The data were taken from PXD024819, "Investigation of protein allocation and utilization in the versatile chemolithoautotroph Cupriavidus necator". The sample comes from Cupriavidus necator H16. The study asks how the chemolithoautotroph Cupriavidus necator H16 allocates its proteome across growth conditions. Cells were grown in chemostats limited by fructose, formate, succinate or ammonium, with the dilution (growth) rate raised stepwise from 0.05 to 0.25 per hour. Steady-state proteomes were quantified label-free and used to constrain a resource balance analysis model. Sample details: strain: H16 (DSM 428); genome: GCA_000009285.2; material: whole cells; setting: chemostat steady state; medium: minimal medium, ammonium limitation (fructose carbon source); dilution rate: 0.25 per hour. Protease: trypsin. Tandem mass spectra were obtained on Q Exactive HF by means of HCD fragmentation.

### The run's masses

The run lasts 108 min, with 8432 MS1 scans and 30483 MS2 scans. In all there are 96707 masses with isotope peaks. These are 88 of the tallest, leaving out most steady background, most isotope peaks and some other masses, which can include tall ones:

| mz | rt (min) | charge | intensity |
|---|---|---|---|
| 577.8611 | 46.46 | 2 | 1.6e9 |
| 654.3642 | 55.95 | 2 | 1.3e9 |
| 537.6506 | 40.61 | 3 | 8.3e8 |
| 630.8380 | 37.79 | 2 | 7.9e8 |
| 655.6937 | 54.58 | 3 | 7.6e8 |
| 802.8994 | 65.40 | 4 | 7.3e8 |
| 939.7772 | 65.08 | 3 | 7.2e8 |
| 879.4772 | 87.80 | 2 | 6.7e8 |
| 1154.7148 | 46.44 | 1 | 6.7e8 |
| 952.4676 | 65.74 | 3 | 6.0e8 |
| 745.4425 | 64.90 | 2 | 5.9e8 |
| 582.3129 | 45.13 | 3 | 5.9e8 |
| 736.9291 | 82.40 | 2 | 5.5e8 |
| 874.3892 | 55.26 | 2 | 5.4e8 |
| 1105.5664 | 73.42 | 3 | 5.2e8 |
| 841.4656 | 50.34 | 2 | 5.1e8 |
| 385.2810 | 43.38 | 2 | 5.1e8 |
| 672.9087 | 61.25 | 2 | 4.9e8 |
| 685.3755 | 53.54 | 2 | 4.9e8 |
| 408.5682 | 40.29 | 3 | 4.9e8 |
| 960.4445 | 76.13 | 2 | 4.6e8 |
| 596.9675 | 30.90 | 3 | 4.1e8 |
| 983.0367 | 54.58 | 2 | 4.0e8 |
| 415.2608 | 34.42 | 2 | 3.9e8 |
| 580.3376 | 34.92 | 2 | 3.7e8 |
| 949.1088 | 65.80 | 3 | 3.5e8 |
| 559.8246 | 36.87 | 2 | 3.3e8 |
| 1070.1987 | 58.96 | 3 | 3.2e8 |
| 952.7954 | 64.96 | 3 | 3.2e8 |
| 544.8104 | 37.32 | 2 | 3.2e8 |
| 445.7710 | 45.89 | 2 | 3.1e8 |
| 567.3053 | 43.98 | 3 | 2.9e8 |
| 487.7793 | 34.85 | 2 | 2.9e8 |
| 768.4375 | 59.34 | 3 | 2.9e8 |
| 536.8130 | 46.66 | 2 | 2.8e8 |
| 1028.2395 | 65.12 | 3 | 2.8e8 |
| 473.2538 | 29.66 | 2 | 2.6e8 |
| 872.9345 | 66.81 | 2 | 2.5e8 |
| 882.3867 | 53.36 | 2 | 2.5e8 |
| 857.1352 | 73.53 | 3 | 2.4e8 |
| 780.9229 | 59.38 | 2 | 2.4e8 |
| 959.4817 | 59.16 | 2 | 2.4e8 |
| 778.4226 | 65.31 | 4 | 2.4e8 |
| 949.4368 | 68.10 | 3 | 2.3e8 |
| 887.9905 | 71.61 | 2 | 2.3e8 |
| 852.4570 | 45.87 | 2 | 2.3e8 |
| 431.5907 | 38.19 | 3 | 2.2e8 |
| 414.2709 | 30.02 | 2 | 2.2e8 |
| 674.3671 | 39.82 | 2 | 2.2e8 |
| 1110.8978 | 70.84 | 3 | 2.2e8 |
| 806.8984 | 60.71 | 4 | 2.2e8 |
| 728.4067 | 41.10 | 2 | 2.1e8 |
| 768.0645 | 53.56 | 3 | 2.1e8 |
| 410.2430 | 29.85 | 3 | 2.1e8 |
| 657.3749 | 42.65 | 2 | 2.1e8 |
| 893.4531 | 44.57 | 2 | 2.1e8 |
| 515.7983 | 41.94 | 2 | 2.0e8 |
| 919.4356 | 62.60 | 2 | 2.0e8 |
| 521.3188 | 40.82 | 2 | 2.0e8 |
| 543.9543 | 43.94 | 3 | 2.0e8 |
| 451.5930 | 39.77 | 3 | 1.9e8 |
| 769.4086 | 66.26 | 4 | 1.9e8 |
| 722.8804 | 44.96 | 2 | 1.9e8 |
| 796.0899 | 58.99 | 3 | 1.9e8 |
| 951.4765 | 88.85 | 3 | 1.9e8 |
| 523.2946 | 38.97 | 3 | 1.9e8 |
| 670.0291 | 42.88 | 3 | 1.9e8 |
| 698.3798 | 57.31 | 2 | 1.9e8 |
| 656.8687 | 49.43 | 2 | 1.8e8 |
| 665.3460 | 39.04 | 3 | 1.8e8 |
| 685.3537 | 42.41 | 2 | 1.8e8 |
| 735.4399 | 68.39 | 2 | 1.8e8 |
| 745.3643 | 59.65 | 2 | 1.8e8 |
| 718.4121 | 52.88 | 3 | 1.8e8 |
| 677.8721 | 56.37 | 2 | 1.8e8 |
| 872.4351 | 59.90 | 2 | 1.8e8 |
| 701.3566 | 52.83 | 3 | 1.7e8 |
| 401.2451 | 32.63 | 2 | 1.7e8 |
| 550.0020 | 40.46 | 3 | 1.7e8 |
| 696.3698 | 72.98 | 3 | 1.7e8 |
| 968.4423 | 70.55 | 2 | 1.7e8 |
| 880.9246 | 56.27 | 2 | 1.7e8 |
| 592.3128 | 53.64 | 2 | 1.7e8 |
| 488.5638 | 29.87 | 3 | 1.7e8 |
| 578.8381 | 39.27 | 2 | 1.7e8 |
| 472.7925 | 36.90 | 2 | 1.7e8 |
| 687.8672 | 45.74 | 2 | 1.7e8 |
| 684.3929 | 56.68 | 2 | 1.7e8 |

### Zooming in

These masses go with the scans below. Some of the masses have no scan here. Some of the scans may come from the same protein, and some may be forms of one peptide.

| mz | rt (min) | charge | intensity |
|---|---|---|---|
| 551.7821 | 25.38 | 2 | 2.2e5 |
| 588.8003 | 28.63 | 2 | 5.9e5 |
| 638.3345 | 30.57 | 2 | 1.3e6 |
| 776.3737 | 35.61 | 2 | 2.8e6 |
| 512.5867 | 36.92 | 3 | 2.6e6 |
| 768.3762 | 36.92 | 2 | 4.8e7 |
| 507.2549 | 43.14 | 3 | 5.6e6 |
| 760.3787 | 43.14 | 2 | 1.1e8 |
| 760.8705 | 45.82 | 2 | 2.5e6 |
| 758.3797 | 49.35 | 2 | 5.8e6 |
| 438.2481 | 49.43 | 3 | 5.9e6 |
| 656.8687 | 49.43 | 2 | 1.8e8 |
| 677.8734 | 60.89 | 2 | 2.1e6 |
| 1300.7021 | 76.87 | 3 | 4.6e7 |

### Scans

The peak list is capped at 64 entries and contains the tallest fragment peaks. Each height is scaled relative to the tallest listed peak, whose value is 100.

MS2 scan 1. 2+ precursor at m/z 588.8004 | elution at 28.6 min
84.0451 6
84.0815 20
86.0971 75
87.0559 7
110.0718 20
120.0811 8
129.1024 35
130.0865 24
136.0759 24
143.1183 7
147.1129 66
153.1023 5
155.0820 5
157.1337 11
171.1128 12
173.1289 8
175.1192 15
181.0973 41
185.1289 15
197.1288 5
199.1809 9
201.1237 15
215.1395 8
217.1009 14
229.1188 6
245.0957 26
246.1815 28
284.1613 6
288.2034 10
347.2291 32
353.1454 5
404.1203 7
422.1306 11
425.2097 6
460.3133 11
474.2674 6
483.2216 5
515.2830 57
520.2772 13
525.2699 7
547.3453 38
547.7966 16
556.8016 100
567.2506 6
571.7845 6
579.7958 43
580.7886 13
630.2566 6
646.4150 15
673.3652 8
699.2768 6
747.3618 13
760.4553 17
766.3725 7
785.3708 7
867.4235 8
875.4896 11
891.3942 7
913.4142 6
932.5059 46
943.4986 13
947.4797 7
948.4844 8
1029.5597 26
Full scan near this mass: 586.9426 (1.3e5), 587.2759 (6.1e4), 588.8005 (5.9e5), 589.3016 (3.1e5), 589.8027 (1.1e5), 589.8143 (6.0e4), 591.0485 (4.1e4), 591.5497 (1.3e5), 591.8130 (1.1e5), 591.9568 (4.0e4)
Possible sequences: {"M(+15.99)PGDNVSITVK": 0.99}
From: Elongation factor Tu (tuf1, Q0K5Z9)
Marked peaks:
147.1129,y1
246.1815,y2
347.2291,y3
460.3133,y4
547.3453,y5
646.4150,y6
760.4553,y7
875.4896,y8
932.5059,y9
1029.5597,y10
515.2830,y10^2
245.0957,b2
630.2566,b6
129.1024,y1-H2O
130.0865,y1-NH3
181.0973,b2-CH4SO
353.1454,b4-CH4SO
699.2768,b7-H2O
766.3725,b8-CH4SO
867.4235,b9-CH4SO
913.4142,b9-H2O
217.1009,a2
556.8016,precursor-CH4SO^2
579.7958,precursor-H2O^2
155.0820,internal PG
173.1289,internal SI-CO
197.1288,internal IT-H2O
201.1237,internal SI
215.1395,internal IT
483.2216,internal PGDNV
84.0815,immonium K-NH3
86.0971,immonium L/I
87.0559,immonium N

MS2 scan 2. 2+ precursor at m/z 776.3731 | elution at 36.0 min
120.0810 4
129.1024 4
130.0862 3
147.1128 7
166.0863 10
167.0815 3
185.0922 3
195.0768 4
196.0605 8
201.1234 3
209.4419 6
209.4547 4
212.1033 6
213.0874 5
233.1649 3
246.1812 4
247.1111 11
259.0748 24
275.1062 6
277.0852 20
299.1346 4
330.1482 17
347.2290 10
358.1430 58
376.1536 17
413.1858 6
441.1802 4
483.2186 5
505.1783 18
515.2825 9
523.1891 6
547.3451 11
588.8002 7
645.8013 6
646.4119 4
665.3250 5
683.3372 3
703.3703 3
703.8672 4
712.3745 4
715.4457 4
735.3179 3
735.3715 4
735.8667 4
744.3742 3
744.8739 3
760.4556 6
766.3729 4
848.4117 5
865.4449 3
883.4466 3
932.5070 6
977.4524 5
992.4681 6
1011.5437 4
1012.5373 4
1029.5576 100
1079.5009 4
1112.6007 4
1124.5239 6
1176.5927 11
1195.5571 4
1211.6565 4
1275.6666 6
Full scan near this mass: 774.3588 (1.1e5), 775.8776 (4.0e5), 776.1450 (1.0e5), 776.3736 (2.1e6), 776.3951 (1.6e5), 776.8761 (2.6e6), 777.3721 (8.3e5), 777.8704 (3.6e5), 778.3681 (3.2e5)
Against scan 1, this peptide measures about 375.15 Da heavier. Recurring here: scan 1's y2, y3, y5, y6, y7, y9, y10 and y10^2.
Possible sequences: {"EM(+15.99)VM(+15.99)PGDNVSITVK": 0.99}
From: Elongation factor Tu (tuf1, Q0K5Z9)
Marked peaks:
147.1128,y1
246.1812,y2
347.2290,y3
547.3451,y5
646.4119,y6
760.4556,y7
932.5070,y9
1029.5576,y10
515.2825,y10^2
1176.5927,y11
588.8002,y11^2
1275.6666,y12
277.0852,b2
376.1536,b3
523.1891,b4
129.1024,y1-H2O
130.0862,y1-NH3
1011.5437,y10-H2O
1012.5373,y10-NH3
1112.6007,y11-CH4SO
1211.6565,y12-CH4SO
213.0874,b2-CH4SO
259.0748,b2-H2O
358.1430,b3-H2O
505.1783,b4-H2O
744.3742,precursor-CH4SO^2
201.1234,internal SI
247.1111,internal M(+15.99)V
483.2186,internal PGDNV
744.8739,precursor-CH4SO^2 M+1

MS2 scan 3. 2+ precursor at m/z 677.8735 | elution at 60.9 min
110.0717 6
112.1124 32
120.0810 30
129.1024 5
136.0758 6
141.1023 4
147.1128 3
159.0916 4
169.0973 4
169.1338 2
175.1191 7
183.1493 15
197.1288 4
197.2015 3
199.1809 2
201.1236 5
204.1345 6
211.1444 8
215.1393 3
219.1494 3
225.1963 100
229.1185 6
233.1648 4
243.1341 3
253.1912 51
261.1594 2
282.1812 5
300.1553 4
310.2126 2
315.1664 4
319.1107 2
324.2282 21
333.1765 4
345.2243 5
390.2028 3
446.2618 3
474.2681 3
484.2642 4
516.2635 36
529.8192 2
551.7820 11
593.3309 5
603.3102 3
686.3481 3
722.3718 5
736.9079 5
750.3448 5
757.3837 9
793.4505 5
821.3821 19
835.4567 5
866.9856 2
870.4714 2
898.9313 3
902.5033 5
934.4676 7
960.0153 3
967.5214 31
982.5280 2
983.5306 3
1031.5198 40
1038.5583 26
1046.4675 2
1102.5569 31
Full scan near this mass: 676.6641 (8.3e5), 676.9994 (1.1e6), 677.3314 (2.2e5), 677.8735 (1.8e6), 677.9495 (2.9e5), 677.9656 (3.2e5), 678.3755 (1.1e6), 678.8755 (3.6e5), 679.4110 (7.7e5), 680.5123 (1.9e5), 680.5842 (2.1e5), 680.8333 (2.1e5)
Possible sequences: {"(+26.02)-LIAPIAM(+15.99)EEGLR": 0.80, "none of these": 0.20}
From: Elongation factor Tu (tuf1, Q0K5Z9), if the peptide is right
Marked peaks:
175.1191,y1
345.2243,y3
474.2681,y4
603.3102,y5
750.3448,y6
821.3821,y7
934.4676,y8
1031.5198,y9
516.2635,y9^2
1102.5569,y10
551.7820,y10^2
253.1912,b2
324.2282,b3
686.3481,y6-CH4SO
757.3837,y7-CH4SO
870.4714,y8-CH4SO
967.5214,y9-CH4SO
484.2642,y9-CH4SO^2
1038.5583,y10-CH4SO
112.1124,a1
225.1963,a2
141.1023,internal AP-CO
169.0973,internal AP
183.1493,internal PI-CO
211.1444,internal PI
282.1812,internal IAP
300.1553,internal EGL

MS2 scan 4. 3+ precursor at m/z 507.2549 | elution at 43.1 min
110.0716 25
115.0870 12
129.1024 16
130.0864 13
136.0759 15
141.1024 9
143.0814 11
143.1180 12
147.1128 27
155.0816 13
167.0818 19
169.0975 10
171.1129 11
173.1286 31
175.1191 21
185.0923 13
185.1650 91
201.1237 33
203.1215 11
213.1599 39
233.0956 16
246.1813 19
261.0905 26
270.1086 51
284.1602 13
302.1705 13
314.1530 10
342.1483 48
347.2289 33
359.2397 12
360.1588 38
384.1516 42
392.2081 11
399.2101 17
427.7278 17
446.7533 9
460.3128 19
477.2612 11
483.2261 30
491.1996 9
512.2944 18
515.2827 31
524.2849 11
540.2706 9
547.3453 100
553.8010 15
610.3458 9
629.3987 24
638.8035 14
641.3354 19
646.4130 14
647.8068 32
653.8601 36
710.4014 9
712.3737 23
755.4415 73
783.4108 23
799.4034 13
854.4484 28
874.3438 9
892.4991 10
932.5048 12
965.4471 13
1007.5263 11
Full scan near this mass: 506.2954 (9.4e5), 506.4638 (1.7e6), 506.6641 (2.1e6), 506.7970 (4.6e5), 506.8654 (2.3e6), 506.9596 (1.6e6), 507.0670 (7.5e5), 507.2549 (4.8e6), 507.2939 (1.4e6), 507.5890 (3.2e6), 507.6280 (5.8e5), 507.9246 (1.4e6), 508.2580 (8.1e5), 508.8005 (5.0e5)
Compared with scan 2, the neutral mass is about 31.99 Da lighter. Recurring here: scan 2's y1, y2, y3, y5, y6, y9 and y10^2. Moved by the same mass: scan 2's b4 to 491.1996.
Possible sequences: {"EMVMPGDNVSITVK": 0.99}
From: Elongation factor Tu (tuf1, Q0K5Z9)
Marked peaks:
147.1128,y1
246.1813,y2
347.2289,y3
460.3128,y4
547.3453,y5
646.4130,y6
932.5048,y9
515.2827,y10^2
261.0905,b2
360.1588,b3
491.1996,b4
874.3438,b8
129.1024,y1-H2O
130.0864,y1-NH3
342.1483,b3-H2O
233.0956,a2
270.1086,internal PGD
284.1602,internal SIT-H2O
302.1705,internal SIT
384.1516,internal PGDN
Looks chimeric with: VLSIVDHPALDAIR/3 at m/z 506.96, with y1 175.1191, b2 213.1599, y3 359.2397, y7 755.4415, y8 892.4991, y9 1007.5263

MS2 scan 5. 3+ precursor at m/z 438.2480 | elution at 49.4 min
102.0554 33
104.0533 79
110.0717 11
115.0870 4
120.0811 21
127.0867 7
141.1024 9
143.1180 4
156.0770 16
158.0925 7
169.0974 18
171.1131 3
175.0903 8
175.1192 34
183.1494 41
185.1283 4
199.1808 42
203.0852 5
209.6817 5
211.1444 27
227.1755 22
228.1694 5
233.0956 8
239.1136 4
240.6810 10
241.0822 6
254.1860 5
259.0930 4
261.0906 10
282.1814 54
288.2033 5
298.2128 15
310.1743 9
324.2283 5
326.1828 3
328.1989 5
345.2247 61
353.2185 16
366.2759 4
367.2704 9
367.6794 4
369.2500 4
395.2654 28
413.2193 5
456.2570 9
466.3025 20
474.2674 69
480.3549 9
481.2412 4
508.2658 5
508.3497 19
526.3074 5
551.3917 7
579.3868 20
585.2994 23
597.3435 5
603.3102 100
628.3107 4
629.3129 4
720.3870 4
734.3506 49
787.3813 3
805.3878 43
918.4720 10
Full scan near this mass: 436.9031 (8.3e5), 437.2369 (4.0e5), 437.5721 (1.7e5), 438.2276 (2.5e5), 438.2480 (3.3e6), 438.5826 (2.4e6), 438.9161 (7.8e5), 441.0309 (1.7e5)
Possible sequences: {"LIAPIAMEEGLR": 0.99}
From: Elongation factor Tu (tuf1, Q0K5Z9)
Marked peaks:
175.1192,y1
288.2033,y2
345.2247,y3
474.2674,y4
603.3102,y5
734.3506,y6
367.6794,y6^2
805.3878,y7
918.4720,y8
508.2658,y9^2
227.1755,b2
298.2128,b3
395.2654,b4
508.3497,b5
579.3868,b6
158.0925,y1-NH3
328.1989,y3-NH3
456.2570,y4-H2O
585.2994,y5-H2O
787.3813,y7-H2O
199.1808,a2
367.2704,a4
480.3549,a5
551.3917,a6
141.1024,internal AP-CO
143.1180,internal GL-CO
169.0974,internal AP
171.1131,internal GL
175.0903,internal AM-CO
183.1494,internal PI-CO
185.1283,internal IA
203.0852,internal AM
211.1444,internal PI
233.0956,internal ME-CO
241.0822,internal EE-H2O
259.0930,internal EE
261.0906,internal ME
282.1814,internal IAP
353.2185,internal APIA
413.2193,internal PIAM
102.0554,immonium E
104.0533,immonium M

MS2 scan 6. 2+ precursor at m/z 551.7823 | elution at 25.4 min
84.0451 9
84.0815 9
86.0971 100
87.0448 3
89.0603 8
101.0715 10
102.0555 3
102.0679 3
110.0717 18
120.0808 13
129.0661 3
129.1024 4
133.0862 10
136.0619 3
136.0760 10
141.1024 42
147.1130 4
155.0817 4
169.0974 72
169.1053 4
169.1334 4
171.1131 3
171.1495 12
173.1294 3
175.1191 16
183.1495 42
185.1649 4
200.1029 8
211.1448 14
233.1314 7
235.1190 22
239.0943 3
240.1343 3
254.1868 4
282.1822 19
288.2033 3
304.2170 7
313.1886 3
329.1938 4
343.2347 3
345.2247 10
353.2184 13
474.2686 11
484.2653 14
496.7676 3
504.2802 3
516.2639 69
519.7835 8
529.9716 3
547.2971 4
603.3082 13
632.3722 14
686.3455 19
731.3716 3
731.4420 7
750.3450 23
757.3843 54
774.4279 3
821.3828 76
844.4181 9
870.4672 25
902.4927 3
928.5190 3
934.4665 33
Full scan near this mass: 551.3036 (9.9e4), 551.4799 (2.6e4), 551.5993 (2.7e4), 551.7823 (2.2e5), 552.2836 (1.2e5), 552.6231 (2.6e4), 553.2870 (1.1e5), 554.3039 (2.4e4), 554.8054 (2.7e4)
Against scan 5, the neutral mass is about 210.17 Da lighter. Shared peaks include scan 5's y1, y2, y3, y4 and y5.
Possible sequences: {"APIAM(+15.99)EEGLR": 0.99}
From: Elongation factor Tu (tuf1, Q0K5Z9)
Marked peaks:
175.1191,y1
288.2033,y2
345.2247,y3
474.2686,y4
603.3082,y5
750.3450,y6
821.3828,y7
934.4665,y8
516.2639,y9^2
169.0974,b2
282.1822,b3
353.2184,b4
686.3455,y6-CH4SO
757.3843,y7-CH4SO
870.4672,y8-CH4SO
484.2653,y9-CH4SO^2
141.1024,a2
254.1868,a3
519.7835,precursor-CH4SO^2
171.1131,internal GL
183.1495,internal PI-CO
211.1448,internal PI
84.0451,immonium E-H2O
86.0971,immonium L/I
102.0555,immonium E

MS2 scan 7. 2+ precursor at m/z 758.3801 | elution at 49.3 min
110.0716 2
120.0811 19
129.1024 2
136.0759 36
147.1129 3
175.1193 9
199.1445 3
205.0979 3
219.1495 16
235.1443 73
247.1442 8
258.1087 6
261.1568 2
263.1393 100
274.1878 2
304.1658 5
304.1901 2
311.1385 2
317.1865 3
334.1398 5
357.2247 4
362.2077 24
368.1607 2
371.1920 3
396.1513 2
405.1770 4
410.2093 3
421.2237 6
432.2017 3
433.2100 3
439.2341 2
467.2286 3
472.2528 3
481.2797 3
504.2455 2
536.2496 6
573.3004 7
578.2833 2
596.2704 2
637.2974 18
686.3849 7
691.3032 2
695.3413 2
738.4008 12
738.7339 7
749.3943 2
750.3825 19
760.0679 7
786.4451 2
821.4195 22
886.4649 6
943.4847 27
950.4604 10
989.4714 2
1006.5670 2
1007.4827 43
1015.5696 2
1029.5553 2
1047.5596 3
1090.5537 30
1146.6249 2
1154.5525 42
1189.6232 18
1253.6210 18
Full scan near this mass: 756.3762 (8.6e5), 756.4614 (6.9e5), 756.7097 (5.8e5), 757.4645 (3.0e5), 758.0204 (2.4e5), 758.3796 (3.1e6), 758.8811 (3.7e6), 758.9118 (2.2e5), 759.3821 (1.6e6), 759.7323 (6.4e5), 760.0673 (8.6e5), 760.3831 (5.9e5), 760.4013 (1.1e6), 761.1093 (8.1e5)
Possible sequences: {"YVVFGEALTDM(+15.99)VR": 0.99}
From: Carbohydrate kinase (frcK, Q0K134)
Marked peaks:
175.1193,y1
274.1878,y2
421.2237,y3
536.2496,y4
637.2974,y5
750.3825,y6
821.4195,y7
950.4604,y8
1007.4827,y9
504.2455,y9^2
1154.5525,y10
1253.6210,y11
263.1393,b2
362.2077,b3
695.3413,b6
357.2247,y3-CH4SO
472.2528,y4-CH4SO
573.3004,y5-CH4SO
686.3849,y6-CH4SO
886.4649,y8-CH4SO
943.4847,y9-CH4SO
989.4714,y9-H2O
1090.5537,y10-CH4SO
1189.6232,y11-CH4SO
235.1443,a2
199.1445,internal VV
205.0979,internal FG
219.1495,internal VF-CO
247.1442,internal VF
258.1087,internal GEA
304.1658,internal VFG
334.1398,internal FGE
371.1920,internal GEAL
405.1770,internal FGEA
433.2100,internal VFGE
120.0811,immonium F
136.0759,immonium Y

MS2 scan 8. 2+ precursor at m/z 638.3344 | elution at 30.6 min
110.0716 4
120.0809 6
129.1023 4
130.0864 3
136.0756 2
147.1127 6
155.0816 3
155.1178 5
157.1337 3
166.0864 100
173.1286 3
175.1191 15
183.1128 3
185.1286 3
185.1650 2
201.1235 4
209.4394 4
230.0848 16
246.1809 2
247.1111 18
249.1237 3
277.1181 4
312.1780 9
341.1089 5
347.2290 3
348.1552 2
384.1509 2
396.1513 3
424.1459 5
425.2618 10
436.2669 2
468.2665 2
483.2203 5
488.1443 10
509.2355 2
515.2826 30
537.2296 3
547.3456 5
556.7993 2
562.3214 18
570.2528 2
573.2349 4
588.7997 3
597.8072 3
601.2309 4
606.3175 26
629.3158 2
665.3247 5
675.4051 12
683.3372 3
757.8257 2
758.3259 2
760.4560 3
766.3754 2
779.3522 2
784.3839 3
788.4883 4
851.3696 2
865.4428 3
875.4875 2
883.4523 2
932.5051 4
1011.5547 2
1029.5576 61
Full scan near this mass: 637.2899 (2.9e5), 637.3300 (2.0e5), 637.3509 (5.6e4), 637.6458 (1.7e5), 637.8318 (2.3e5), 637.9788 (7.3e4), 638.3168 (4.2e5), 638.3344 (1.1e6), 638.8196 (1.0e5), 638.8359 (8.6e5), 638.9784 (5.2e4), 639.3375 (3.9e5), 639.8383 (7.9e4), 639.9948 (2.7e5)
Relative to scan 1, the neutral mass is about 99.07 Da heavier. The peaks in common include scan 1's y2, y3, y5, y7, y8, y9, y10 and y10^2.
Possible sequences: {"VM(+15.99)PGDNVSITVK": 0.99}
From: Elongation factor Tu (tuf1, Q0K5Z9)
Marked peaks:
147.1127,y1
246.1809,y2
347.2290,y3
547.3456,y5
760.4560,y7
875.4875,y8
932.5051,y9
1029.5576,y10
515.2826,y10^2
588.7997,y11^2
247.1111,b2
129.1023,y1-H2O
130.0864,y1-NH3
1011.5547,y10-H2O
556.7993,y11-CH4SO^2
183.1128,b2-CH4SO
665.3247,b7-CH4SO
865.4428,b9-CH4SO
384.1509,internal PGDN
483.2203,internal PGDNV
570.2528,internal PGDNVS

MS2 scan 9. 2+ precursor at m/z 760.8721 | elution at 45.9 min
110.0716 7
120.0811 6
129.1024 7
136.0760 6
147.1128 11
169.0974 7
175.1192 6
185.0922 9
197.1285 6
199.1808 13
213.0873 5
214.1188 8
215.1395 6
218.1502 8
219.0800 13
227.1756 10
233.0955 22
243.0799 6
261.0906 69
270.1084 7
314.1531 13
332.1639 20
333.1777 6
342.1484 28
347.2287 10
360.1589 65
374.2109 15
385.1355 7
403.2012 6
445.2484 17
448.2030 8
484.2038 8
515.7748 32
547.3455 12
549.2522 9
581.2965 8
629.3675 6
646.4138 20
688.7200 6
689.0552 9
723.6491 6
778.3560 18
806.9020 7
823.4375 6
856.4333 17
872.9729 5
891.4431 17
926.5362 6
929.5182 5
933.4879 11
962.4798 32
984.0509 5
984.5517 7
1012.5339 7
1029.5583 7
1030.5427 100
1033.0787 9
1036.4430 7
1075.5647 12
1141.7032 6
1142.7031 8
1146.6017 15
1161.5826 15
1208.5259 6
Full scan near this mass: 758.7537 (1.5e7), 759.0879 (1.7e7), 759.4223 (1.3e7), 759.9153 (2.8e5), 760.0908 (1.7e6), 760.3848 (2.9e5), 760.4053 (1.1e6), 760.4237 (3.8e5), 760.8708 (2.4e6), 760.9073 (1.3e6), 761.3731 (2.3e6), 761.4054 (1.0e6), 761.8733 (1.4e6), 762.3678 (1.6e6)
Against scan 4, the neutral mass is about 0.99 Da heavier. Recurring here: that scan's b2, b3, y1, y3, y5 and y6. Shifted by that mass, divided by the ion's charge: that scan's y9 to 933.4879, y10^2 to 515.7748.
Possible sequences: {"EMVMPGDN(+0.98)VSITVK": 0.95}
From: Elongation factor Tu (tuf1, Q0K5Z9)
Marked peaks:
147.1128,y1
347.2287,y3
547.3455,y5
646.4138,y6
933.4879,y9
1030.5427,y10
515.7748,y10^2
1161.5826,y11
581.2965,y11^2
261.0906,b2
360.1589,b3
129.1024,y1-H2O
1012.5339,y10-H2O
243.0799,b2-H2O
342.1484,b3-H2O
233.0955,a2
332.1639,a3
197.1285,internal IT-H2O
215.1395,internal IT
270.1084,internal PGD
385.1355,internal PGDN(+0.98)
484.2038,internal PGDN(+0.98)V

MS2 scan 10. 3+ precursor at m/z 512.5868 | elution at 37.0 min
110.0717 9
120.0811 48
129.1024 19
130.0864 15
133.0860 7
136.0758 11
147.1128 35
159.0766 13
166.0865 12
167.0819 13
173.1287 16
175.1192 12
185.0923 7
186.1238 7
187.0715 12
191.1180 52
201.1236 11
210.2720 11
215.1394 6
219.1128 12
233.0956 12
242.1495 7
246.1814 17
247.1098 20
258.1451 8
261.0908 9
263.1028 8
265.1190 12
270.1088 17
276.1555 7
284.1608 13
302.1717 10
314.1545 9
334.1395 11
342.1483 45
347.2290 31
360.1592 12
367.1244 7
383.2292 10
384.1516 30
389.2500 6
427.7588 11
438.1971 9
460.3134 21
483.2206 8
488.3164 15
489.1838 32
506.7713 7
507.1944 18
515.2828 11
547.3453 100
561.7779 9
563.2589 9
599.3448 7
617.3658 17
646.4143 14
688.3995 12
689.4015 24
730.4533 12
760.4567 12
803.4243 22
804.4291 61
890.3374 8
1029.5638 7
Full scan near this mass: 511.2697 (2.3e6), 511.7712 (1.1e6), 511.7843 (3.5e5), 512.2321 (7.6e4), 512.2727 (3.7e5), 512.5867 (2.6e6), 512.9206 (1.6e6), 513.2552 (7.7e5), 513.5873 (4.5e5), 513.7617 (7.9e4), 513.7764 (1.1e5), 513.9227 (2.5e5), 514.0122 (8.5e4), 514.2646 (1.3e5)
Relative to scan 2, the neutral mass is about 15.99 Da lighter. The peaks in common include scan 2's y1, y2, y3, y5, y6, y7, y10 and y10^2. Moved by the same mass: scan 2's b2 to 261.0908, b3 to 360.1592, b4 to 507.1944.
Possible sequences: {"EMVM(+15.99)PGDNVSITVK": 0.99}
From: Elongation factor Tu (tuf1, Q0K5Z9)
Marked peaks:
147.1128,y1
246.1814,y2
347.2290,y3
460.3134,y4
547.3453,y5
646.4143,y6
760.4567,y7
1029.5638,y10
515.2828,y10^2
261.0908,b2
360.1592,b3
507.1944,b4
890.3374,b8
129.1024,y1-H2O
130.0864,y1-NH3
506.7713,y10-NH3^2
342.1483,b3-H2O
489.1838,b4-H2O
233.0956,a2
270.1088,internal PGD
284.1608,internal SIT-H2O
302.1717,internal SIT
384.1516,internal PGDN
483.2206,internal PGDNV

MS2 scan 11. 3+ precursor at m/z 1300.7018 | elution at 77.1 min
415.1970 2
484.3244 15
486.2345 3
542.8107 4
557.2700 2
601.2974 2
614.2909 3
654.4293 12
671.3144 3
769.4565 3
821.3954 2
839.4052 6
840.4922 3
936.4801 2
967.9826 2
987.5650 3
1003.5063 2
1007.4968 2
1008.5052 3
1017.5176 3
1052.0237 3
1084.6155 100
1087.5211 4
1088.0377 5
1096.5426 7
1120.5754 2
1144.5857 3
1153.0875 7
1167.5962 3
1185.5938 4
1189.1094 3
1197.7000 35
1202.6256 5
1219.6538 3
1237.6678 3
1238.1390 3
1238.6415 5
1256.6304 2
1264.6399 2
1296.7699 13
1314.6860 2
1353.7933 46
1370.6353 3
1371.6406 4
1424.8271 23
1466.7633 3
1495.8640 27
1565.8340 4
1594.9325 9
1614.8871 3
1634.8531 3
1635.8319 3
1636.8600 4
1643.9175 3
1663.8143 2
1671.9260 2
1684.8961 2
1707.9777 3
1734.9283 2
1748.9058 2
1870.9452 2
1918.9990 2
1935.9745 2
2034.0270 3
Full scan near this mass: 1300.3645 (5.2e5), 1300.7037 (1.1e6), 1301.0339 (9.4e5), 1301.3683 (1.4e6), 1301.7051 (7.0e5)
Possible sequences: not identified
Seems to contain ions of: AWLDAGGPAPALVAGHSLGEYSALVAAGVIPFADAVPLVR/3 at m/z 1300.37, with y4 484.3244, b4 486.2345, b5 557.2700, b6 614.2909, y6 654.4293, b7 671.3144, y7 769.4565, b9 839.4052, y8 840.4922, y9 987.5650, b11 1007.4968, y10 1084.6155, b12 1120.5754, y11 1197.7000, b13 1219.6538, y12 1296.7699, y13 1353.7933, y14 1424.8271, y15 1495.8640, y16 1594.9325, b20 1870.9452

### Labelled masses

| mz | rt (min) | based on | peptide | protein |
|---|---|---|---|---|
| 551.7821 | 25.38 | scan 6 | APIAM(+15.99)EEGLR | tuf1 |
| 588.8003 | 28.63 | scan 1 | M(+15.99)PGDNVSITVK | tuf1 |
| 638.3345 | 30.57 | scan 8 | VM(+15.99)PGDNVSITVK | tuf1 |
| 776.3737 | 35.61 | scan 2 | EM(+15.99)VM(+15.99)PGDNVSITVK | tuf1 |
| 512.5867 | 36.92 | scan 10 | EMVM(+15.99)PGDNVSITVK | tuf1 |
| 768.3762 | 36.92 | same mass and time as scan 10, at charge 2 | EMVM(+15.99)PGDNVSITVK | tuf1 |
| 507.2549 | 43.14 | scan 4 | EMVMPGDNVSITVK | tuf1 |
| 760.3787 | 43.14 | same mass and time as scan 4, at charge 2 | EMVMPGDNVSITVK | tuf1 |
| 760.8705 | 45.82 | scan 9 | EMVMPGDN(+0.98)VSITVK | tuf1 |
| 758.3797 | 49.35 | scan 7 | YVVFGEALTDM(+15.99)VR | frcK |
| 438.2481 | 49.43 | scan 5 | LIAPIAMEEGLR | tuf1 |
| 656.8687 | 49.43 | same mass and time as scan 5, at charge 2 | LIAPIAMEEGLR | tuf1 |
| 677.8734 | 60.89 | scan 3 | (+26.02)-LIAPIAM(+15.99)EEGLR (uncertain) | tuf1, if the peptide is right |
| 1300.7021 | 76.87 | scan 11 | not assigned | - |

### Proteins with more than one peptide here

- Scans 1, 2, 4, 5, 6, 8, 9 and 10: 5 peptides of Elongation factor Tu (tuf1, Q0K5Z9). These scans cover residues 351-376 of its 396 residues. Scan 3 may belong here too.